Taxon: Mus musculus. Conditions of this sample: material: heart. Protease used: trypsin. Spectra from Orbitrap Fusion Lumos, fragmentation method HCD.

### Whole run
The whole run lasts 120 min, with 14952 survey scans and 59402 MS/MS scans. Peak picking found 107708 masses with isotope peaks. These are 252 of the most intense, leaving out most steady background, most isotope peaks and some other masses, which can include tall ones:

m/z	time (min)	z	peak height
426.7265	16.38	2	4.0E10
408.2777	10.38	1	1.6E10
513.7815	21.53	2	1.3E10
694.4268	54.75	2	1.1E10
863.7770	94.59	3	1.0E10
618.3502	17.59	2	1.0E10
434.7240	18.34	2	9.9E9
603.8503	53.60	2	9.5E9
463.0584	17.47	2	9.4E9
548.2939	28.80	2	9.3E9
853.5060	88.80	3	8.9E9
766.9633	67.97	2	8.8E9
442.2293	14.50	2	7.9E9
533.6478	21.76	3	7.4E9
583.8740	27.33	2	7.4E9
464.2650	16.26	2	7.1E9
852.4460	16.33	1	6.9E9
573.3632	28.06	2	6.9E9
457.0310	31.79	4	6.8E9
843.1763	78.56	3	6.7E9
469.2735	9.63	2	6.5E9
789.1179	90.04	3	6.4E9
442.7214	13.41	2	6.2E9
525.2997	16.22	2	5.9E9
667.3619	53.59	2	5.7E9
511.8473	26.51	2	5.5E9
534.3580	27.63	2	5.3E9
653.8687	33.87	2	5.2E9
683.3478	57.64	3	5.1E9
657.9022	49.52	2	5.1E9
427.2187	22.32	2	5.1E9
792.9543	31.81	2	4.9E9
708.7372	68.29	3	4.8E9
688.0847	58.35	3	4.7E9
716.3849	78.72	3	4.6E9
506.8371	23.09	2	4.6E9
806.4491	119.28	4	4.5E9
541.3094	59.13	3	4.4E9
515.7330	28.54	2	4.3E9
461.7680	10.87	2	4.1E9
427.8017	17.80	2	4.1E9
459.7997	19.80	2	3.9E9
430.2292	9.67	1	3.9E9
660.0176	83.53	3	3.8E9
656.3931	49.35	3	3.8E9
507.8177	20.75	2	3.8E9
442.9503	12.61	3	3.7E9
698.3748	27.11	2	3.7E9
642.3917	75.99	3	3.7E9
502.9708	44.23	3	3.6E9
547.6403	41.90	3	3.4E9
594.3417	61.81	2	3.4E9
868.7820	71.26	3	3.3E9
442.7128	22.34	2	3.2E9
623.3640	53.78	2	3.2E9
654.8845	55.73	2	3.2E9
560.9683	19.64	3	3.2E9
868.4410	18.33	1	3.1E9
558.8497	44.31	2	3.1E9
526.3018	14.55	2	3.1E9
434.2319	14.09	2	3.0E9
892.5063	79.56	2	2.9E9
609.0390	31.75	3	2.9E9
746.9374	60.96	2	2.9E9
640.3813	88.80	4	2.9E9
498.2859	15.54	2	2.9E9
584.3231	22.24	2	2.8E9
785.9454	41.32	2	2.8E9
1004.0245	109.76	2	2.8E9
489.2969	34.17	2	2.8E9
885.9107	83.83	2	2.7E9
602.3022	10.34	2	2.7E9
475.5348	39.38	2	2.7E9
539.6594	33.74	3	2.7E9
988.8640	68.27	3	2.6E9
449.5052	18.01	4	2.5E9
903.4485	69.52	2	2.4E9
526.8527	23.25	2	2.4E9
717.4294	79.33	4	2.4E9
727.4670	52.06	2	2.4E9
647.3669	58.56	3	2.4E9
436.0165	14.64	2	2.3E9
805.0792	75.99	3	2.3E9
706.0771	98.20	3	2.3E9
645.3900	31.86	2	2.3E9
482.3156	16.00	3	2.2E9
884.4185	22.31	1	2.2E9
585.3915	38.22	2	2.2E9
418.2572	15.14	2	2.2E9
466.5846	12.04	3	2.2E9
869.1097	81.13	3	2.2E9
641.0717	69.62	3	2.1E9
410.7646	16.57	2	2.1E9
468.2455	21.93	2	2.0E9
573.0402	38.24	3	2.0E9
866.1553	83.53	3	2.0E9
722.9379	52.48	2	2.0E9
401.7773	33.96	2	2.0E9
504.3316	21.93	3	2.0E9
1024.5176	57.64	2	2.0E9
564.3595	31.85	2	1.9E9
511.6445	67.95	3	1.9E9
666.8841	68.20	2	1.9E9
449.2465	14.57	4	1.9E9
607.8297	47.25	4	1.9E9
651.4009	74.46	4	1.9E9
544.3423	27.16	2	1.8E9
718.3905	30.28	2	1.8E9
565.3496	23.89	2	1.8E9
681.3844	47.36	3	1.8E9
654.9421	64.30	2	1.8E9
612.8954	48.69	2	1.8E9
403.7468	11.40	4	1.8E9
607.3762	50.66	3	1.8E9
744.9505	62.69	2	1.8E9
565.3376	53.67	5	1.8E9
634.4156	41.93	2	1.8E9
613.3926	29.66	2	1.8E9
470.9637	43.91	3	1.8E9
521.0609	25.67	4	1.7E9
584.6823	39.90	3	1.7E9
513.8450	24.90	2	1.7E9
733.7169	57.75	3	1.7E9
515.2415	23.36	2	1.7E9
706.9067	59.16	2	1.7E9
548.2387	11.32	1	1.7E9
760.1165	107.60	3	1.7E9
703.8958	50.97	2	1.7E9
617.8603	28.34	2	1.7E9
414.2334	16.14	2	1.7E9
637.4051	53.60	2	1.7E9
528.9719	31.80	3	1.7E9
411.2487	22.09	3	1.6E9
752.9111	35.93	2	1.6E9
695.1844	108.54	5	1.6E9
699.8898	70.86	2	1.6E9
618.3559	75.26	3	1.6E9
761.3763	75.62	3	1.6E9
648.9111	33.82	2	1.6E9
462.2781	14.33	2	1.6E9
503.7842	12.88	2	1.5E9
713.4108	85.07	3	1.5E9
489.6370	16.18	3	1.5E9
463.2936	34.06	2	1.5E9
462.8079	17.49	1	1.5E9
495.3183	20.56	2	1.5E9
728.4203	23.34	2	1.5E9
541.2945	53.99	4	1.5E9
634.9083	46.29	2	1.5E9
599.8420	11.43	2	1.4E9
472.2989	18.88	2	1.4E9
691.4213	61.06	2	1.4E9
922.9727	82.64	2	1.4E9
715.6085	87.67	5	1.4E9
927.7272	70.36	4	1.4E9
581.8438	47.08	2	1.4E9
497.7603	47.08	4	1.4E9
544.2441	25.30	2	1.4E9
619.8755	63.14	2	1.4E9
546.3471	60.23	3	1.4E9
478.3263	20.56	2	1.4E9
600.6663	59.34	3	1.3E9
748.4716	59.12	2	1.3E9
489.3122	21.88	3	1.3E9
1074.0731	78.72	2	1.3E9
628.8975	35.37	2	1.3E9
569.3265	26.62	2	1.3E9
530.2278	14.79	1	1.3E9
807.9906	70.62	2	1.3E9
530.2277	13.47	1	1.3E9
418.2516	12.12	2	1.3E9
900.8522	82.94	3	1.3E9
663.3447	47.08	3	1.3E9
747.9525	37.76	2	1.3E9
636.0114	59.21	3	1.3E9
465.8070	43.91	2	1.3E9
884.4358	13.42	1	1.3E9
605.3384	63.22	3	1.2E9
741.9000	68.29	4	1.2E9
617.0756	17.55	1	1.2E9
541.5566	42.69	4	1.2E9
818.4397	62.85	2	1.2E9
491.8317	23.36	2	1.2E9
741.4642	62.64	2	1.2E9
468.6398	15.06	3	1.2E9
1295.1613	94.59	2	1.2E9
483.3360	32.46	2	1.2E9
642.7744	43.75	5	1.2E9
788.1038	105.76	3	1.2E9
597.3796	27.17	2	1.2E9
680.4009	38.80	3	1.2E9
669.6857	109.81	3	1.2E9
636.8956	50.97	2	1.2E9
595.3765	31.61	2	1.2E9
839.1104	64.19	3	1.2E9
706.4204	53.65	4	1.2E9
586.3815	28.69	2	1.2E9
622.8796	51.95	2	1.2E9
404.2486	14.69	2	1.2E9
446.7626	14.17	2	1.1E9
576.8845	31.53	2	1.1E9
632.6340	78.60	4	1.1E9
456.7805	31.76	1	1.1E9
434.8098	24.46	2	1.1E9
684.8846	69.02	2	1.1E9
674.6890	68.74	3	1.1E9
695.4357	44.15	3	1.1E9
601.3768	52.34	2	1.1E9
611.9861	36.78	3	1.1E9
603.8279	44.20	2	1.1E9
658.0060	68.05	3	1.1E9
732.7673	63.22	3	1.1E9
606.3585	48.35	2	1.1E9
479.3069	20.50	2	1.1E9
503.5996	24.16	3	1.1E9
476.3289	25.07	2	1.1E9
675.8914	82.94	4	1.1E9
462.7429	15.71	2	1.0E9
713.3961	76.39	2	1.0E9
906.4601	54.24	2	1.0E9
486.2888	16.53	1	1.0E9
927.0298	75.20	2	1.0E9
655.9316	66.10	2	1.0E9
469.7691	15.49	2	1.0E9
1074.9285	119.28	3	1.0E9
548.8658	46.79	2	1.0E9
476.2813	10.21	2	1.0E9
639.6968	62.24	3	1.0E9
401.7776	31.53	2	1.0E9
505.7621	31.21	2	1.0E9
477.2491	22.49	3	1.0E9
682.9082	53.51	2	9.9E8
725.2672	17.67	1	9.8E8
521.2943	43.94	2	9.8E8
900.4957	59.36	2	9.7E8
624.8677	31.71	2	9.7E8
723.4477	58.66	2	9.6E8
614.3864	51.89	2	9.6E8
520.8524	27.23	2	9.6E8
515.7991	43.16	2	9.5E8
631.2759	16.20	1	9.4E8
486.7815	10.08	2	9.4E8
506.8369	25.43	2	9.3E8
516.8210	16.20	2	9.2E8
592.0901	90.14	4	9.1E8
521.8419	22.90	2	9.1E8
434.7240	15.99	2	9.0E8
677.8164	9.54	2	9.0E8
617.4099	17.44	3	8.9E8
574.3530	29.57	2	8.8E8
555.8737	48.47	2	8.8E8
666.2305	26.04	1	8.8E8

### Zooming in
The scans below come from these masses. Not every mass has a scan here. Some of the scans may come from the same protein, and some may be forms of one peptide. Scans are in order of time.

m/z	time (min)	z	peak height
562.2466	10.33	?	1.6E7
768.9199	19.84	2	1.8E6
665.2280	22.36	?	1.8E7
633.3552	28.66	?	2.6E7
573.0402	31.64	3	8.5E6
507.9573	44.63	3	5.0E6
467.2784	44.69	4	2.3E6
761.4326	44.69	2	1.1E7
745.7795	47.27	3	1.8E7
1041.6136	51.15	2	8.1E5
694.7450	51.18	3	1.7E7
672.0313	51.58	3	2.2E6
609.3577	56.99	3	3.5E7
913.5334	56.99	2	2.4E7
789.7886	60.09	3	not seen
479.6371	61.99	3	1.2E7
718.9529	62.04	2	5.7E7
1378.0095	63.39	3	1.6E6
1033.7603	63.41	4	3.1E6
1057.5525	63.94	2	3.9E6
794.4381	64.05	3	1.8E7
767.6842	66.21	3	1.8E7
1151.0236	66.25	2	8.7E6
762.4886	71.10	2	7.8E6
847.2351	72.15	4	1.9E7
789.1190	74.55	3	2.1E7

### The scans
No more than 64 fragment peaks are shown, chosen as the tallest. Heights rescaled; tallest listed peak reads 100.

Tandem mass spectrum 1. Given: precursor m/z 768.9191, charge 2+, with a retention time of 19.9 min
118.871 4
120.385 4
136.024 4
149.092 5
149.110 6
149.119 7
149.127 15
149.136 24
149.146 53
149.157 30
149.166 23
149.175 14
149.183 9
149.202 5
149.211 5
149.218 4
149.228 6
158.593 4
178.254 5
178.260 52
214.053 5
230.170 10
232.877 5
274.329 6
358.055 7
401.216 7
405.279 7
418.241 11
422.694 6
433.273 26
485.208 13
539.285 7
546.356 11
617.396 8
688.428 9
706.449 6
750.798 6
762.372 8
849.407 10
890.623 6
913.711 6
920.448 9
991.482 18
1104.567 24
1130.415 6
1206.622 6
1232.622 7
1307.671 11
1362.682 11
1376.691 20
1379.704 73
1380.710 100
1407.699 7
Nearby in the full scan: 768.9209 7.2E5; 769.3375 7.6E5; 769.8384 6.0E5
Best candidate: [+304.2071]-QIAASSQESVGR
Assignment confidence: 99%
Source protein: Delta-1-pyrroline-5-carboxylate synthase (Aldh18a1, Q9Z110)
Annotation: 418.241 y4; 762.372 y7; 849.407 y8; 920.448 y9; 991.482 y10; 1104.567 y11; 433.273 b1; 546.356 b2; 617.396 b3; 688.428 b4; 1206.622 b9; 401.216 y4-NH3; 405.279 a1

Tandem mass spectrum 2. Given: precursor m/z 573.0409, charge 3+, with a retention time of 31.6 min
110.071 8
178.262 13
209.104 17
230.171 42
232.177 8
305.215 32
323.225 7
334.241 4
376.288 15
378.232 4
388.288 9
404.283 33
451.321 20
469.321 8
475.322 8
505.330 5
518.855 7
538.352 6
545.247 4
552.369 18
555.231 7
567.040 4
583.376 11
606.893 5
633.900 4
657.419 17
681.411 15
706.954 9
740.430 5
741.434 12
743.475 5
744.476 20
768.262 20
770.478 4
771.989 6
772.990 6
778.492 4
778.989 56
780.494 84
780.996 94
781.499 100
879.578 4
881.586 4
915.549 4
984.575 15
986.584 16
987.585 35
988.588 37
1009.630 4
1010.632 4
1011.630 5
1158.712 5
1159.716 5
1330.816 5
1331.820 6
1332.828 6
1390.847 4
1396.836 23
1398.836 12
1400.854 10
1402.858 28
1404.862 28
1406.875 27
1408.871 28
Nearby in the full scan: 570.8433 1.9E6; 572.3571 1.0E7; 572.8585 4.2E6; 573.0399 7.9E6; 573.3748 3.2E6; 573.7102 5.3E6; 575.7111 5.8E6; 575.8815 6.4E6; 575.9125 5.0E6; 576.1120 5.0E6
Best candidate: [+304.2071]-VTK[+304.2071]VETK[+304.2071]
Assignment confidence: 99%
Source protein: Caveolae-associated protein 4 (Cavin4, A2AMM0)
Annotation: 451.321 y1; 552.369 y2; 681.411 y3; 606.893 y5^2; 657.419 y6^2; 404.283 b1; 505.330 b2; 469.321 b3^2; 518.855 b4^2; 583.376 b5^2; 633.900 b6^2; 376.288 a1; 567.040 p-H2O^3; 305.215 intact tag

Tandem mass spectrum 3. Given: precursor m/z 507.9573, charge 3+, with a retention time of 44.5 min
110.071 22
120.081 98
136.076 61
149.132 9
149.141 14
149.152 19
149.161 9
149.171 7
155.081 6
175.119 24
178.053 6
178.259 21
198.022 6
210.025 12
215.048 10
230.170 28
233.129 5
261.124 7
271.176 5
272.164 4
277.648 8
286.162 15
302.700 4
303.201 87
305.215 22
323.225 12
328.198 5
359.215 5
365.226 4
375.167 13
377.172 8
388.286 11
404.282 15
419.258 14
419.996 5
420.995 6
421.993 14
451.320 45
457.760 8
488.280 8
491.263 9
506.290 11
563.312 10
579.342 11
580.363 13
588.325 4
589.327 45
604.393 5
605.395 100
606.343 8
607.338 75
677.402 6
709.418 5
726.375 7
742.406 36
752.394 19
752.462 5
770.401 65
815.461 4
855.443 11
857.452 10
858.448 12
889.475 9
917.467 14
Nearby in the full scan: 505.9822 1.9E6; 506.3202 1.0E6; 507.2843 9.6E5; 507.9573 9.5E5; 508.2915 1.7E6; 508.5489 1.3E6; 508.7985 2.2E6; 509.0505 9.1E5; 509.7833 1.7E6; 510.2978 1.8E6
Best candidate: [+304.2071]-NSTYFPGK[+304.2071]
Assignment confidence: 99%
Source protein: Band 3 anion transport protein (Slc4a1, P04919)
Annotation: 451.320 y1; 605.395 y3; 303.201 y3^2; 752.462 y4; 419.258 b1; 506.290 b2; 607.338 b3; 770.401 b4; 917.467 b5; 488.280 b2-H2O; 589.327 b3-H2O; 752.394 b4-H2O; 579.342 a3; 742.406 a4; 889.475 a5; 155.081 int PG; 120.081 imm F; 136.076 imm Y; 305.215 intact tag

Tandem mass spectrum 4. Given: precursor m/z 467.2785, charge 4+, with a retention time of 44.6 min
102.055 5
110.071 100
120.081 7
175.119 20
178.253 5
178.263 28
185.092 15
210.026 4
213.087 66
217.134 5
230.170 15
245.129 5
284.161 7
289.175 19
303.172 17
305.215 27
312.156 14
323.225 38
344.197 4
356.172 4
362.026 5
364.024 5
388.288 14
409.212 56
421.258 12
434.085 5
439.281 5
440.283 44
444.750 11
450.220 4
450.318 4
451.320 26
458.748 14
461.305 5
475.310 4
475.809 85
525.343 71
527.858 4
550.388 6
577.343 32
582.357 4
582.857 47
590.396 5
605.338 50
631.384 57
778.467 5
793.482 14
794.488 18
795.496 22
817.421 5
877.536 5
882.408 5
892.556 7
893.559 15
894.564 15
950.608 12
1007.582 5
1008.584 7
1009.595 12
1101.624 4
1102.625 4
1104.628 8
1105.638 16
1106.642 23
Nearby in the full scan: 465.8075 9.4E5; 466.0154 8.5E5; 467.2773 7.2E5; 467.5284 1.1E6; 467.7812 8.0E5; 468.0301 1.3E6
Best candidate: [+304.2071]-YHPDVPFVK[+304.2071]R
Assignment confidence: 99%
Source protein: Band 3 anion transport protein (Slc4a1, P04919)
Annotation: 175.119 y1; 950.608 y5; 475.809 y5^2; 525.343 y6^2; 582.857 y7^2; 631.384 y8^2; 421.258 y8^3; 605.338 b2; 303.172 b2^2; 817.421 b4; 409.212 b4^2; 458.748 b5^2; 590.396 y2-NH3; 440.283 a1; 577.343 a2; 185.092 int PD-CO; 213.087 int PD; 217.134 int PF-CO; 245.129 int PF; 312.156 int PDV; 344.197 int VPF; 110.071 imm H; 120.081 imm F; 305.215 intact tag

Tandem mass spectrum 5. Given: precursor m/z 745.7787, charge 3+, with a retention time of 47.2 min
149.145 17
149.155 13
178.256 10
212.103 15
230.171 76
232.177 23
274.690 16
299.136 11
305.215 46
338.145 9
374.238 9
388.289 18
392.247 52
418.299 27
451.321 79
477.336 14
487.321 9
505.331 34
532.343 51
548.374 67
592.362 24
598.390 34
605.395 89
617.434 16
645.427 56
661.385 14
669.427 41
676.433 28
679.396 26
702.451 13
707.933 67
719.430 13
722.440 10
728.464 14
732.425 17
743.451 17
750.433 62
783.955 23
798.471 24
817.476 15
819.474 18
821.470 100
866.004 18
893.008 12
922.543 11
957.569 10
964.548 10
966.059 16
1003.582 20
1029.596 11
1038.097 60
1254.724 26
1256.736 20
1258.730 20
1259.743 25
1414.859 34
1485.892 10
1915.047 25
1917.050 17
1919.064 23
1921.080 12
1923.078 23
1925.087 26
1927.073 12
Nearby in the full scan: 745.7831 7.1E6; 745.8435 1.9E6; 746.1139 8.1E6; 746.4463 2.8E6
Best candidate: [+304.2071]-SISSAAPSK[+304.2071]EAFK[+304.2071]
Assignment confidence: 99%
Source protein: Caveolae-associated protein 4 (Cavin4, A2AMM0)
Annotation: 451.321 y1; 598.390 y2; 669.427 y3; 798.471 y4; 1414.859 y7; 707.933 y7^2; 1485.892 y8; 743.451 y8^2; 866.004 y11^2; 922.543 y12^2; 392.247 b1; 505.331 b2; 592.362 b3; 679.396 b4; 750.433 b5; 821.470 b6; 719.430 b9^2; 783.955 b10^2; 819.474 b11^2; 893.008 b12^2; 487.321 b2-H2O; 661.385 b4-H2O; 732.425 b5-H2O; 477.336 a2; 722.440 a5; 817.476 int PSK[+304.2071]EA; 964.548 int PSK[+304.2071]EAF; 305.215 intact tag
Probably mixed in: [+304.2071]-LNITPNSGATGNNAGPK[+304.2071], 3+, precursor 745.42. Ions: 532.343 b2; 548.374 y2; 605.395 y3; 645.427 b3; 676.433 y4; 957.569 b6

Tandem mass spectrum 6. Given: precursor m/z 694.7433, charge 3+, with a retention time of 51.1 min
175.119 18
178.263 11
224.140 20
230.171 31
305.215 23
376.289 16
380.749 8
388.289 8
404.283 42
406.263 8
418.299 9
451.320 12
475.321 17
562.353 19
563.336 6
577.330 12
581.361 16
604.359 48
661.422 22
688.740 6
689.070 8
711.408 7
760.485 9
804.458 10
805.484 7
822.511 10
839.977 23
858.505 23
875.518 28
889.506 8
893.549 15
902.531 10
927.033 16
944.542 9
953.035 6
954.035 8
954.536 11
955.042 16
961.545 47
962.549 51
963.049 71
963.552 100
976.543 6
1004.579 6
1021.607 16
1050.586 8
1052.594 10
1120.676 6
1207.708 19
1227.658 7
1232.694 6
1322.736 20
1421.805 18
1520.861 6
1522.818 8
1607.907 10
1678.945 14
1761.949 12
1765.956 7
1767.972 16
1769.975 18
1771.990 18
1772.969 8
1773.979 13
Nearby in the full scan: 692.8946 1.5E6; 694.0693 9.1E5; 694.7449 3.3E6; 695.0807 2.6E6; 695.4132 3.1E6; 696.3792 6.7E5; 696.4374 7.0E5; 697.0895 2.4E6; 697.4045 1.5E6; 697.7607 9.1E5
Best candidate: [+304.2071]-VASVVDSVQASQK[+304.2071]R
Assignment confidence: 99%
Source protein: Caveolae-associated protein 4 (Cavin4, A2AMM0)
Annotation: 175.119 y1; 822.511 y4; 893.549 y5; 1021.607 y6; 1120.676 y7; 1207.708 y8; 604.359 y8^2; 1322.736 y9; 1421.805 y10; 711.408 y10^2; 1520.861 y11; 1607.907 y12; 804.458 y12^2; 1678.945 y13; 839.977 y13^2; 404.283 b1; 475.321 b2; 562.353 b3; 661.422 b4; 760.485 b5; 875.518 b6; 962.549 b7; 805.484 y4-NH3; 1004.579 y6-NH3; 944.542 b7-H2O; 376.289 a1; 688.740 p-H2O^3; 689.070 p-NH3^3; 305.215 intact tag

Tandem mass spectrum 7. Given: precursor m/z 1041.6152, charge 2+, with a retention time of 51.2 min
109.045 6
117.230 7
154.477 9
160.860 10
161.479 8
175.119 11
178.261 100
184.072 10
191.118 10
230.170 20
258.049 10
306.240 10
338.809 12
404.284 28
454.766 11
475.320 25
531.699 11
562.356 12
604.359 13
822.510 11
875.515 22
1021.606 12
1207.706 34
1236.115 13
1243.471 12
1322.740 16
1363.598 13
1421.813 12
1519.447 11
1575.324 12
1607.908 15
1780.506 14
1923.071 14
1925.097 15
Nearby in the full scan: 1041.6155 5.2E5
Same neutral mass as scan 6, in a different charge state and at about the same time. Shared peaks include scan 6's y1, y4, y6, y8, y8^2, y9, y10 and y12.
Best candidate: [+304.2071]-VASVVDSVQASQK[+304.2071]R
Assignment confidence: 99%
Source protein: Caveolae-associated protein 4 (Cavin4, A2AMM0)
Annotation: 175.119 y1; 822.510 y4; 1021.606 y6; 1207.706 y8; 604.359 y8^2; 1322.740 y9; 1421.813 y10; 1607.908 y12; 404.284 b1; 475.320 b2; 562.356 b3; 875.515 b6

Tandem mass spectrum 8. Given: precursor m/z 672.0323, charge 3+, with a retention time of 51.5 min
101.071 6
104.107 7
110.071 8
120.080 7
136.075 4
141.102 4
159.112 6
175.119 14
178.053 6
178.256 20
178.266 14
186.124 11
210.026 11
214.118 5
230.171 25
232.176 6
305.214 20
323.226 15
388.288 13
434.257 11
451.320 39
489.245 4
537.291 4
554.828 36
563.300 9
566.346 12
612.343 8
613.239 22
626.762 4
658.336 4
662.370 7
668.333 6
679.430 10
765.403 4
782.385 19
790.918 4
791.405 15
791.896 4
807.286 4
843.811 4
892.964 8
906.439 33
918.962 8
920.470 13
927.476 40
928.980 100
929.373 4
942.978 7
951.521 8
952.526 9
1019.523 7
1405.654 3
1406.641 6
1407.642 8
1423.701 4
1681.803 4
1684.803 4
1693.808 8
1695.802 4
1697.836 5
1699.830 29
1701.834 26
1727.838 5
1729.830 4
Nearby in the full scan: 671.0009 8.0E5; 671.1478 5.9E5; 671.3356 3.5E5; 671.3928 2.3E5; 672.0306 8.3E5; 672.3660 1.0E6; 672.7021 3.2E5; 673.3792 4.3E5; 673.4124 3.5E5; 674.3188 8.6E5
Best candidate: [+304.2071]-EEVEDLC[+57.0215]RLDK[+304.2071]
Assignment confidence: 99%
Source protein: Delta-1-pyrroline-5-carboxylate synthase (Aldh18a1, Q9Z110)
Annotation: 451.320 y1; 566.346 y2; 679.430 y3; 554.828 y6^2; 612.343 y7^2; 790.918 y10^2; 434.257 b1; 563.300 b2; 662.370 b3; 791.405 b4; 906.439 b5; 1019.523 b6; 668.333 b8^2; 782.385 b10^2; 305.214 intact tag

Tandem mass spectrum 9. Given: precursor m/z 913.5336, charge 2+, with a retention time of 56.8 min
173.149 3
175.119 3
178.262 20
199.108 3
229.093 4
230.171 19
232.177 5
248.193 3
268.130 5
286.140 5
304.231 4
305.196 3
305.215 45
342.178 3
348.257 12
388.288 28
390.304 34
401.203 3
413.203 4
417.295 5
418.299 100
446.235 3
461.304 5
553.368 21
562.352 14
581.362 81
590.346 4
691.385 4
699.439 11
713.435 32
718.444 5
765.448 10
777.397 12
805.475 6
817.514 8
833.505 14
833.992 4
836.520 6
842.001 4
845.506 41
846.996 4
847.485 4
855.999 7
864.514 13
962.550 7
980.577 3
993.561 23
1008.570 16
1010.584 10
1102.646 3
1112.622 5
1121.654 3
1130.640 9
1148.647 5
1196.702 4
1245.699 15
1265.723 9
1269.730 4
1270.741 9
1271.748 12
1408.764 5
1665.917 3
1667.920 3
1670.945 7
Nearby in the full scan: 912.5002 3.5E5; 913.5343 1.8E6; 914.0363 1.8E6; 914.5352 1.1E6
Best candidate: [+304.2071]-LYPSVEK[+304.2071]PSTP
Assignment confidence: 99%
Source protein: Mitochondrial fission process protein 1 (Mtfp1, Q9CRB8)
Annotation: 401.203 y4; 833.505 y5; 962.550 y6; 1148.647 y8; 1245.699 y9; 1408.764 y10; 418.299 b1; 581.362 b2; 765.448 b4; 864.514 b5; 993.561 b6; 713.435 b7^2; 805.475 b9^2; 855.999 b10^2; 199.108 y2-H2O; 286.140 y3-H2O; 1130.640 y8-H2O; 846.996 b10-H2O^2; 847.485 b10-NH3^2; 390.304 a1; 553.368 a2; 836.520 a5; 413.203 int PSVE; 562.352 int EK[+304.2071]; 718.444 int K[+304.2071]PST; 845.506 int PSVEK[+304.2071]; 305.215 intact tag

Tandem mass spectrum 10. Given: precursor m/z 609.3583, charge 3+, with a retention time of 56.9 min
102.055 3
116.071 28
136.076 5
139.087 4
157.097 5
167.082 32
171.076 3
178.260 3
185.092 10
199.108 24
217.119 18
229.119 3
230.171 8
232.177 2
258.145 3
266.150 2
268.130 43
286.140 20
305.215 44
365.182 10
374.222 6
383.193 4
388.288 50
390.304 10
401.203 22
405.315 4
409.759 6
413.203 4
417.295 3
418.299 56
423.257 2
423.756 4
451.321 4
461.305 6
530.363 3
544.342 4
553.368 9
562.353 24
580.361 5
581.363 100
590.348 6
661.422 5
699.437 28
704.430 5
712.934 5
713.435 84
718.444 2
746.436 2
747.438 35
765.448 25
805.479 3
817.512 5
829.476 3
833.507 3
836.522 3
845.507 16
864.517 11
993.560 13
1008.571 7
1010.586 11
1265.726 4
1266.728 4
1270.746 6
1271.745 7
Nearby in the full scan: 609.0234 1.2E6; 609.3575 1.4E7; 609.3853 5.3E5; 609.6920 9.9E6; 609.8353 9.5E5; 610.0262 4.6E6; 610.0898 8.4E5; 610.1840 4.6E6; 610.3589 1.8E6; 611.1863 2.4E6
The same neutral mass as scan 9, at another charge and at about the same time. Recurring here: that scan's b2, b4, b5, b6, b7^2, b9^2, y4 and y5.
Best candidate: [+304.2071]-LYPSVEK[+304.2071]PSTP
Assignment confidence: 99%
Source protein: Mitochondrial fission process protein 1 (Mtfp1, Q9CRB8)
Annotation: 116.071 y1; 217.119 y2; 401.203 y4; 833.507 y5; 418.299 b1; 581.363 b2; 765.448 b4; 864.517 b5; 993.560 b6; 713.435 b7^2; 805.479 b9^2; 199.108 y2-H2O; 286.140 y3-H2O; 383.193 y4-H2O; 747.438 b4-H2O; 704.430 b7-H2O^2; 390.304 a1; 553.368 a2; 836.522 a5; 157.097 int PS-CO; 167.082 int PS-H2O; 185.092 int PS; 229.119 int VE; 413.203 int PSVE; 530.363 int K[+304.2071]P; 544.342 int EK[+304.2071]-H2O; 562.353 int EK[+304.2071]; 661.422 int VEK[+304.2071]; 718.444 int K[+304.2071]PST; 746.436 int EK[+304.2071]PS; 845.507 int PSVEK[+304.2071]; 102.055 imm E; 136.076 imm Y; 305.215 intact tag

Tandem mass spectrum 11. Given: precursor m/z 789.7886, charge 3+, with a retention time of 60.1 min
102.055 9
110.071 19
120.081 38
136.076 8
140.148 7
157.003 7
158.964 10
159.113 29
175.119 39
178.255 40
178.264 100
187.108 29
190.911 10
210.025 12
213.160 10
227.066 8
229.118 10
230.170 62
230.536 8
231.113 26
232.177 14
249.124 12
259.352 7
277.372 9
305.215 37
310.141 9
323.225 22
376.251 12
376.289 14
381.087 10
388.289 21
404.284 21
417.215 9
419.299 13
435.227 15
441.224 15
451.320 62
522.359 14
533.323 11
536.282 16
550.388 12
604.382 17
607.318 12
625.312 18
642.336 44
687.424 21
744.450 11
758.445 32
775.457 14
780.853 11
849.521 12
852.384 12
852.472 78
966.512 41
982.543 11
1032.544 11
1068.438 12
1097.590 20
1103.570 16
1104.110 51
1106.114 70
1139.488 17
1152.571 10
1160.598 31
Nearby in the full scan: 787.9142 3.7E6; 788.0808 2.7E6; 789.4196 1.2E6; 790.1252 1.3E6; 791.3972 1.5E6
Best candidate: [+304.2071]-VEELK[+304.2071]GHNPLPSPWR
Assignment confidence: 99%
Source protein: Glutamine--tRNA ligase (Qars1, Q8BML9)
Annotation: 175.119 y1; 642.336 y5; 852.472 y7; 966.512 y8; 1103.570 y9; 1160.598 y10; 982.543 y14^2; 404.284 b1; 533.323 b2; 775.457 b4; 604.382 b5^2; 758.445 b8^2; 441.224 y3-NH3; 625.312 y5-NH3; 376.289 a1; 102.055 imm E; 110.071 imm H; 305.215 intact tag

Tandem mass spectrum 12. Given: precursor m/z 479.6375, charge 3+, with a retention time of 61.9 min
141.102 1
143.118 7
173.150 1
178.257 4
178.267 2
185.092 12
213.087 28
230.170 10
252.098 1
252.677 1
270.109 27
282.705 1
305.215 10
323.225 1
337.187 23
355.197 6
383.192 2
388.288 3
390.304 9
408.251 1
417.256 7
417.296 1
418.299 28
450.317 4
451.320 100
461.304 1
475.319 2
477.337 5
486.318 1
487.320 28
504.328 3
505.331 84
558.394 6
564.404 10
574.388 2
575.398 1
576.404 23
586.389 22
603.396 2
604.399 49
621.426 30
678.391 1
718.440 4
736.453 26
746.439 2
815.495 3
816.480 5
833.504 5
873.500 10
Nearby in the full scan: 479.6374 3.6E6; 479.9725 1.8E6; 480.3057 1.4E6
Best candidate: [+304.2071]-LSVPDGLK[+304.2071]
Assignment confidence: 99%
Source protein: Band 3 anion transport protein (Slc4a1, P04919)
Annotation: 451.320 y1; 564.404 y2; 282.705 y2^2; 621.426 y3; 736.453 y4; 833.504 y5; 417.256 y5^2; 418.299 b1; 505.331 b2; 604.399 b3; 816.480 b5; 873.500 b6; 718.440 y4-H2O; 815.495 y5-H2O; 408.251 y5-H2O^2; 487.320 b2-H2O; 586.389 b3-H2O; 390.304 a1; 477.337 a2; 576.404 a3; 185.092 int PD-CO; 213.087 int PD; 270.109 int PDG; 383.192 int PDGL; 305.215 intact tag

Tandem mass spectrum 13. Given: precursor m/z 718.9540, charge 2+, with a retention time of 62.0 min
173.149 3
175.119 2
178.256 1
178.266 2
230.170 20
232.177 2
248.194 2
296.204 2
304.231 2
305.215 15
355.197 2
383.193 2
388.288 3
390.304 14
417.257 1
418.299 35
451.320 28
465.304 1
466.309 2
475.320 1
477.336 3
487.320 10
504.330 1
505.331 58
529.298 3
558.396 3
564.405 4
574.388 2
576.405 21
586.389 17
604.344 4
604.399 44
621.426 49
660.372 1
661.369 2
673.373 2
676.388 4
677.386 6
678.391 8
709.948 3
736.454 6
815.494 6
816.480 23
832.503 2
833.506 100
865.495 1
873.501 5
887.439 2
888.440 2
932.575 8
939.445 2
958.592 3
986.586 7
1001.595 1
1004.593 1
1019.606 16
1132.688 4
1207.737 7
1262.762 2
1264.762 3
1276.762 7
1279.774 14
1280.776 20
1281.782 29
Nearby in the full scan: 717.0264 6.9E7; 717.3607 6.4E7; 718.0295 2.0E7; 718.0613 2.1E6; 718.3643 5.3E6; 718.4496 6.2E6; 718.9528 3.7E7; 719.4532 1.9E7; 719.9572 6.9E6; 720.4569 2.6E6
Same neutral mass as scan 12, at another charge and at about the same time. Recurring here: scan 12's b5, b6, y1, y2, y3, y4, y5 and y5^2.
Best candidate: [+304.2071]-LSVPDGLK[+304.2071]
Assignment confidence: 99%
Source protein: Band 3 anion transport protein (Slc4a1, P04919)
Annotation: 451.320 y1; 564.405 y2; 621.426 y3; 736.454 y4; 833.506 y5; 417.257 y5^2; 932.575 y6; 1019.606 y7; 418.299 b1; 505.331 b2; 604.399 b3; 816.480 b5; 873.501 b6; 986.586 b7; 815.494 y5-H2O; 1001.595 y7-H2O; 487.320 b2-H2O; 586.389 b3-H2O; 390.304 a1; 477.336 a2; 576.405 a3; 958.592 a7; 709.948 p-H2O^2; 383.193 int PDGL; 305.215 intact tag

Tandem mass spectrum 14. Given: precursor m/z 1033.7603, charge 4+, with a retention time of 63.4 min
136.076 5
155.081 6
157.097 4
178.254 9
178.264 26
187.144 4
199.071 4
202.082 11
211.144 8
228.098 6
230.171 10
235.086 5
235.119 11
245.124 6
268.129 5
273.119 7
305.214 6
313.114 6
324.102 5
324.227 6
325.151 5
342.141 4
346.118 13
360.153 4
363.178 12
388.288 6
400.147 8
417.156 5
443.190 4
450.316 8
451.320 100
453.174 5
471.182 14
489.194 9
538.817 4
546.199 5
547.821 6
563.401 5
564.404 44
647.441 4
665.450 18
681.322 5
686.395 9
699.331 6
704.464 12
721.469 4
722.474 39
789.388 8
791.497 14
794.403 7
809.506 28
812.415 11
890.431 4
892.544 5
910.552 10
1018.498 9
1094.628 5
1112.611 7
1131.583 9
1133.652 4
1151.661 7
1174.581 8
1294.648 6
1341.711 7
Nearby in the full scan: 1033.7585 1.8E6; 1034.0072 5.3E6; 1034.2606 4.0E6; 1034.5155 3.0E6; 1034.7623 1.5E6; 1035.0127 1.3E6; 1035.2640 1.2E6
Best candidate: SGGASEPLLPHQPSLETQLYC[+57.0215]GQAEGGSEGPSTSGTLK[+304.2071]
Assignment confidence: 90%
Source protein: Band 3 anion transport protein (Slc4a1, P04919)
Annotation: 451.320 y1; 564.404 y2; 665.450 y3; 722.474 y4; 809.506 y5; 910.552 y6; 1094.628 y8; 547.821 y8^2; 1151.661 y9; 202.082 b3; 273.119 b4; 360.153 b5; 489.194 b6; 699.331 b8; 812.415 b9; 1174.581 b12; 647.441 y3-H2O; 324.227 y3-H2O^2; 704.464 y4-H2O; 791.497 y5-H2O; 892.544 y6-H2O; 538.817 y8-H2O^2; 1133.652 y9-H2O; 342.141 b5-H2O; 471.182 b6-H2O; 681.322 b8-H2O; 794.403 b9-H2O; 245.124 a4; 155.081 int GP; 211.144 int PL; 235.119 int PH; 324.102 int YC[+57.0215]; 346.118 int C[+57.0215]GQ; 363.178 int PHQ; 417.156 int C[+57.0215]GQA; 686.395 int PLLPHQ; 136.076 imm Y; 305.214 intact tag

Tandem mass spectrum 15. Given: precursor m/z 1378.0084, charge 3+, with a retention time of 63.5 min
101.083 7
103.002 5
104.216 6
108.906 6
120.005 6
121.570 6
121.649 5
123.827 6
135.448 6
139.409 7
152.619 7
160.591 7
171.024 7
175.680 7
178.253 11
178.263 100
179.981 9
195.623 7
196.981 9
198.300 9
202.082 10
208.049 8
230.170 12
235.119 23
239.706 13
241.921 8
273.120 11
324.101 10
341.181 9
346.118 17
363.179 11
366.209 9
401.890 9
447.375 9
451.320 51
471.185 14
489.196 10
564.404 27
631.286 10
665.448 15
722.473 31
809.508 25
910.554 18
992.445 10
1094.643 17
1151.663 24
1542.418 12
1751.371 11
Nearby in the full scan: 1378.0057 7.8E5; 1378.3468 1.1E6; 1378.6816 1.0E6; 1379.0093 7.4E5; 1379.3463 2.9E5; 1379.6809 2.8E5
The same neutral mass as scan 14, in a different charge state and at about the same time. Recurring here: scan 14's y1, y2, y3, y4, y5, y6, y8 and y9.
Best candidate: SGGASEPLLPHQPSLETQLYC[+57.0215]GQAEGGSEGPSTSGTLK[+304.2071]
Assignment confidence: 90%
Source protein: Band 3 anion transport protein (Slc4a1, P04919)
Annotation: 451.320 y1; 564.404 y2; 665.448 y3; 722.473 y4; 809.508 y5; 910.554 y6; 1094.643 y8; 1151.663 y9; 202.082 b3; 273.120 b4; 489.196 b6; 471.185 b6-H2O; 346.118 int C[+57.0215]GQ; 363.179 int PHQ

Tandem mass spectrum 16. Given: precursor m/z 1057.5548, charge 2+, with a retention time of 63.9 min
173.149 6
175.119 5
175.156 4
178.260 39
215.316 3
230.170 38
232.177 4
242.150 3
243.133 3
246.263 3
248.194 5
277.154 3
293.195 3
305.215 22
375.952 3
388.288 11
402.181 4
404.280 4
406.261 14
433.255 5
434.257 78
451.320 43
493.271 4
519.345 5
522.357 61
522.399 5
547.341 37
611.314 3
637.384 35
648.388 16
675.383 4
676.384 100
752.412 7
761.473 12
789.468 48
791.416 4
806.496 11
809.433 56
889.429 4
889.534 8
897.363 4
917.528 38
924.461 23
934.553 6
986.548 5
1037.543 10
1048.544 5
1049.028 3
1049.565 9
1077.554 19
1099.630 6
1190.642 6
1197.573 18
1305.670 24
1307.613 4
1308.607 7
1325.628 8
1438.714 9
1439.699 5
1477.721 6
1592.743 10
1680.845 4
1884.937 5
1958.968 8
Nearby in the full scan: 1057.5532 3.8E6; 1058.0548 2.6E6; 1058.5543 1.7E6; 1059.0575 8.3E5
Best candidate: [+304.2071]-ELELQC[+57.0215]LDGDDAK[+304.2071]
Assignment confidence: 99%
Source protein: Band 3 anion transport protein (Slc4a1, P04919)
Annotation: 451.320 y1; 522.357 y2; 637.384 y3; 752.412 y4; 809.433 y5; 924.461 y6; 1037.543 y7; 1197.573 y8; 1325.628 y9; 1438.714 y10; 1680.845 y12; 434.257 b1; 547.341 b2; 676.384 b3; 789.468 b4; 917.528 b5; 1077.554 b6; 1190.642 b7; 1305.670 b8; 1477.721 b10; 1592.743 b11; 791.416 y5-H2O; 1307.613 y9-H2O; 1308.607 y9-NH3; 406.261 a1; 519.345 a2; 648.388 a3; 761.473 a4; 889.534 a5; 1049.565 a6; 1048.544 p-H2O^2; 1049.028 p-NH3^2; 242.150 int LQ; 243.133 int LE; 402.181 int LQC[+57.0215]; 305.215 intact tag

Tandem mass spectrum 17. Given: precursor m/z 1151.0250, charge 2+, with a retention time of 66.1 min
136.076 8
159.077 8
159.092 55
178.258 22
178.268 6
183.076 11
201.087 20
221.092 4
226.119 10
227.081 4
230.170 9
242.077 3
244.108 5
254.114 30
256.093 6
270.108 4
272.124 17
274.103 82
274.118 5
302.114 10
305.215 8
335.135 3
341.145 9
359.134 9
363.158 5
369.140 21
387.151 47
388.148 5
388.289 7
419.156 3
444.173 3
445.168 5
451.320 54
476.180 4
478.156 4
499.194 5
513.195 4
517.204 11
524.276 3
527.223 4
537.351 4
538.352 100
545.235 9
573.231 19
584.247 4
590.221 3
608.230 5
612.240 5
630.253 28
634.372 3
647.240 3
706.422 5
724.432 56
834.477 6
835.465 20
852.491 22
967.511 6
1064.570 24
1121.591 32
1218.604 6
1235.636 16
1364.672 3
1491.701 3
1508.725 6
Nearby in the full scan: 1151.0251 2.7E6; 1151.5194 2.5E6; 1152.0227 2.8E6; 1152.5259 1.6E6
Best candidate: [+42.0106]-ASADWGYGSENGPDQWSK[+304.2071]
Assignment confidence: 99%
Source protein: Carbonic anhydrase 1 (Ca1, P13634)
Annotation: 451.320 y1; 538.352 y2; 724.432 y3; 852.491 y4; 967.511 y5; 1064.570 y6; 1121.591 y7; 1235.636 y8; 1364.672 y9; 1508.725 y11; 201.087 b2; 272.124 b3; 387.151 b4; 573.231 b5; 630.253 b6; 706.422 y3-H2O; 834.477 y4-H2O; 835.465 y4-NH3; 1218.604 y8-NH3; 1491.701 y11-NH3; 183.076 b2-H2O; 254.114 b3-H2O; 369.140 b4-H2O; 612.240 b6-H2O; 545.235 a5; 159.077 int SA; 221.092 int GY; 244.108 int WG; 256.093 int SAD-H2O; 270.108 int GPD; 274.103 int SAD; 274.118 int WS; 302.114 int DW; 341.145 int PDQ; 359.134 int DWG; 388.148 int GSEN; 517.204 int DQWS; 527.223 int PDQW; 136.076 imm Y; 159.092 imm W; 305.215 intact tag

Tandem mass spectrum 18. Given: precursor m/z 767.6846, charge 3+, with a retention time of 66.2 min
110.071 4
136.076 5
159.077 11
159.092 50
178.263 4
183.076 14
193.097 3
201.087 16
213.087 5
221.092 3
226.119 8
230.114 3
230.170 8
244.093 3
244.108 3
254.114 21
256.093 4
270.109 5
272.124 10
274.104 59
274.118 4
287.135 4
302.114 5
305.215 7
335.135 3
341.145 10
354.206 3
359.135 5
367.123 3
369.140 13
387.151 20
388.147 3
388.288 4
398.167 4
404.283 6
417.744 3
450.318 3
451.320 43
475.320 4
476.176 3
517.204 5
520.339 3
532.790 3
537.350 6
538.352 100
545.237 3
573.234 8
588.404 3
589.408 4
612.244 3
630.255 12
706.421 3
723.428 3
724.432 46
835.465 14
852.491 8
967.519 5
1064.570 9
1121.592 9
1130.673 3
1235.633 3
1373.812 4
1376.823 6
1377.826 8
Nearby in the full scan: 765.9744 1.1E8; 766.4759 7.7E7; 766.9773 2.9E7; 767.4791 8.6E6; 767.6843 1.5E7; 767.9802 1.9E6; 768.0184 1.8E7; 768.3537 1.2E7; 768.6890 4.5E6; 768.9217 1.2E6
Same neutral mass as scan 17, at another charge and at about the same time. Shared peaks include scan 17's y1, y2, y3, y4, y5, y6, y7 and y8.
Best candidate: [+42.0106]-ASADWGYGSENGPDQWSK[+304.2071]
Assignment confidence: 99%
Source protein: Carbonic anhydrase 1 (Ca1, P13634)
Annotation: 451.320 y1; 538.352 y2; 724.432 y3; 852.491 y4; 967.519 y5; 1064.570 y6; 532.790 y6^2; 1121.592 y7; 1235.633 y8; 201.087 b2; 272.124 b3; 387.151 b4; 573.234 b5; 630.255 b6; 520.339 y2-H2O; 706.421 y3-H2O; 354.206 y3-NH3^2; 835.465 y4-NH3; 417.744 y4-H2O^2; 183.076 b2-H2O; 254.114 b3-H2O; 369.140 b4-H2O; 612.244 b6-H2O; 545.237 a5; 159.077 int SA; 193.097 int GY-CO; 213.087 int PD; 221.092 int GY; 244.093 int EN; 244.108 int WG; 256.093 int SAD-H2O; 270.109 int GPD; 274.104 int SAD; 274.118 int WS; 302.114 int DW; 341.145 int PDQ; 359.135 int DWG; 388.147 int GSEN; 398.167 int ENGP; 517.204 int DQWS; 136.076 imm Y; 159.092 imm W; 305.215 intact tag

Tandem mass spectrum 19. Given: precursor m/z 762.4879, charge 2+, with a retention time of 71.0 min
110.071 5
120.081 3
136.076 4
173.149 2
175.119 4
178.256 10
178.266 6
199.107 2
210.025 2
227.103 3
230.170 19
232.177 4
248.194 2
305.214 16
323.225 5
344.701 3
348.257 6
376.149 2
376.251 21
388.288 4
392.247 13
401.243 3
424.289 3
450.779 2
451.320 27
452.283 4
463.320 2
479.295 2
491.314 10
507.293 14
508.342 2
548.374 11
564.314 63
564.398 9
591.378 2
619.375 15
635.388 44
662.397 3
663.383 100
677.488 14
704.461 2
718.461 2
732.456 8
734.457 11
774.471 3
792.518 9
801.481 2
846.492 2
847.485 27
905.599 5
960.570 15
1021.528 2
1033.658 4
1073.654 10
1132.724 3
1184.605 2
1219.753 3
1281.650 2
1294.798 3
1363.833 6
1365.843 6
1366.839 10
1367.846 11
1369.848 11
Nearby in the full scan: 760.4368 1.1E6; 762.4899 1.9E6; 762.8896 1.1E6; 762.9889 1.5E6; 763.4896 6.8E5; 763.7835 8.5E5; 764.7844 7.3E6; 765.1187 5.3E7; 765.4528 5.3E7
Best candidate: [+304.2071]-SVQIDLLK[+304.2071]
Assignment confidence: 99%
Source protein: Caveolae-associated protein 4 (Cavin4, A2AMM0)
Annotation: 451.320 y1; 677.488 y3; 792.518 y4; 905.599 y5; 1033.658 y6; 1132.724 y7; 392.247 b1; 491.314 b2; 619.375 b3; 732.456 b4; 847.485 b5; 960.570 b6; 1073.654 b7; 463.320 a2; 591.378 a3; 704.461 a4; 305.214 intact tag

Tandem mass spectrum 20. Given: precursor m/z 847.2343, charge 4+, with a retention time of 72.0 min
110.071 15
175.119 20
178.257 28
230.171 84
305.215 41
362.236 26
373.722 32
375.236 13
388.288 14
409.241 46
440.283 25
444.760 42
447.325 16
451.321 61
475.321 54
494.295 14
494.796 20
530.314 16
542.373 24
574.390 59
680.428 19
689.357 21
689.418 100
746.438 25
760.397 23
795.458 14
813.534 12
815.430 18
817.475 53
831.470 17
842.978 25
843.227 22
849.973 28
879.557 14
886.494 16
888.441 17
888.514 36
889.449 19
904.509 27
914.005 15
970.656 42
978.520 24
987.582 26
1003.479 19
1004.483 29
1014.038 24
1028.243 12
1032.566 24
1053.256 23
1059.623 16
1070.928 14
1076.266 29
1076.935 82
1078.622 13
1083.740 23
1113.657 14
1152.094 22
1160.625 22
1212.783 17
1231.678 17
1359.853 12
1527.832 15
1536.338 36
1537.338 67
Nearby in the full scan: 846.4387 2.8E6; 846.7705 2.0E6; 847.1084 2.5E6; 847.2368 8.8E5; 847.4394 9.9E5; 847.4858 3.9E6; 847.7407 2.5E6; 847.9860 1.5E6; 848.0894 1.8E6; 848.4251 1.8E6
Best candidate: none found

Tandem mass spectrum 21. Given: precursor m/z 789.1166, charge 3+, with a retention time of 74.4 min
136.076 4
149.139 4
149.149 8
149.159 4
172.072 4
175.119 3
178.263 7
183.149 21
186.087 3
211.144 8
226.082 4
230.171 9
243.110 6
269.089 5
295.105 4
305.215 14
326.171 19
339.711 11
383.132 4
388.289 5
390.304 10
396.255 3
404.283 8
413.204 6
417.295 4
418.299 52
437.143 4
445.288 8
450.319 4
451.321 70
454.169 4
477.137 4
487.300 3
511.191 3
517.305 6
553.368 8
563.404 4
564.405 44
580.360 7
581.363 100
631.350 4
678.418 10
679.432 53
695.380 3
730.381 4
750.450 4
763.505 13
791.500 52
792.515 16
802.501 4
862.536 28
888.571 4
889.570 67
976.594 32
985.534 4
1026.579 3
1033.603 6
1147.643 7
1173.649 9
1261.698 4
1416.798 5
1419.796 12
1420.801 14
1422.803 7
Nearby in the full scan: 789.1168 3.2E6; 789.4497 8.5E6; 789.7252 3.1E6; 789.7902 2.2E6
Best candidate: [+304.2071]-LYPIANGNNQSPIDIK[+304.2071]
Assignment confidence: 99%
Source protein: Carbonic anhydrase 1 (Ca1, P13634)
Annotation: 451.321 y1; 564.405 y2; 679.432 y3; 792.515 y4; 889.570 y5; 445.288 y5^2; 418.299 b1; 581.363 b2; 678.418 b3; 791.500 b4; 862.536 b5; 1033.603 b7; 1147.643 b8; 1261.698 b9; 390.304 a1; 553.368 a2; 763.505 a4; 172.072 int NG; 183.149 int PI-CO; 186.087 int AN; 211.144 int PI; 243.110 int NQ; 326.171 int PID; 413.204 int SPID; 136.076 imm Y; 305.215 intact tag

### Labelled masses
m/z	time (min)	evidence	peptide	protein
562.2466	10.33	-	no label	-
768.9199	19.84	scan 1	[+304.2071]-QIAASSQESVGR	Aldh18a1
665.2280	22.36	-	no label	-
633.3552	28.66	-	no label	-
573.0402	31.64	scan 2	[+304.2071]-VTK[+304.2071]VETK[+304.2071]	Cavin4
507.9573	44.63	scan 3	[+304.2071]-NSTYFPGK[+304.2071]	Slc4a1
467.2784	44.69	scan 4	[+304.2071]-YHPDVPFVK[+304.2071]R	Slc4a1
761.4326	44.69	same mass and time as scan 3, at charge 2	[+304.2071]-NSTYFPGK[+304.2071]	Slc4a1
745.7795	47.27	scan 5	[+304.2071]-SISSAAPSK[+304.2071]EAFK[+304.2071]	Cavin4
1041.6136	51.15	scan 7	[+304.2071]-VASVVDSVQASQK[+304.2071]R	Cavin4
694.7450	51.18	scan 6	[+304.2071]-VASVVDSVQASQK[+304.2071]R	Cavin4
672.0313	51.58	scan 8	[+304.2071]-EEVEDLC[+57.0215]RLDK[+304.2071]	Aldh18a1
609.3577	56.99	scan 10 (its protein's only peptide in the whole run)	[+304.2071]-LYPSVEK[+304.2071]PSTP	Mtfp1 (rests on one peptide)
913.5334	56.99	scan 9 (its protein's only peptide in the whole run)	[+304.2071]-LYPSVEK[+304.2071]PSTP	Mtfp1 (rests on one peptide)
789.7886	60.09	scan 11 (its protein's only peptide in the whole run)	[+304.2071]-VEELK[+304.2071]GHNPLPSPWR	Qars1 (rests on one peptide)
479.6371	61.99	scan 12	[+304.2071]-LSVPDGLK[+304.2071]	Slc4a1
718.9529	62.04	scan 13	[+304.2071]-LSVPDGLK[+304.2071]	Slc4a1
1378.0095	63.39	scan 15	SGGASEPLLPHQPSLETQLYC[+57.0215]GQAEGGSEGPSTSGTLK[+304.2071]	Slc4a1
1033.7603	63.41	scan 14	SGGASEPLLPHQPSLETQLYC[+57.0215]GQAEGGSEGPSTSGTLK[+304.2071]	Slc4a1
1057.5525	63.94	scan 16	[+304.2071]-ELELQC[+57.0215]LDGDDAK[+304.2071]	Slc4a1
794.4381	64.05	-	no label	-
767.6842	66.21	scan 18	[+42.0106]-ASADWGYGSENGPDQWSK[+304.2071]	Ca1
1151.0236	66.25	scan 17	[+42.0106]-ASADWGYGSENGPDQWSK[+304.2071]	Ca1
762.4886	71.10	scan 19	[+304.2071]-SVQIDLLK[+304.2071]	Cavin4
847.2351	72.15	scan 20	no label	-
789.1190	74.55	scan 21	[+304.2071]-LYPIANGNNQSPIDIK[+304.2071]	Ca1

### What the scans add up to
- Scans 1 and 8: 2 peptides of Delta-1-pyrroline-5-carboxylate synthase (Aldh18a1, Q9Z110). These scans cover residues 442-453 and 540-550 of its 795 residues.
- Scans 2, 5, 6, 7 and 19: 4 peptides of Caveolae-associated protein 4 (Cavin4, A2AMM0). These scans cover residues 40-53, 67-74, 114-120 and 257-269 of its 362 residues.
- Scans 3, 4, 12, 13, 14, 15 and 16: 5 peptides of Band 3 anion transport protein (Slc4a1, P04919). These scans cover residues 195-232, 611-618, 650-657, 836-845 and 898-910 of its 929 residues.
- Scans 17, 18 and 21: 2 peptides of Carbonic anhydrase 1 (Ca1, P13634). These scans cover residues 2-35 of its 261 residues.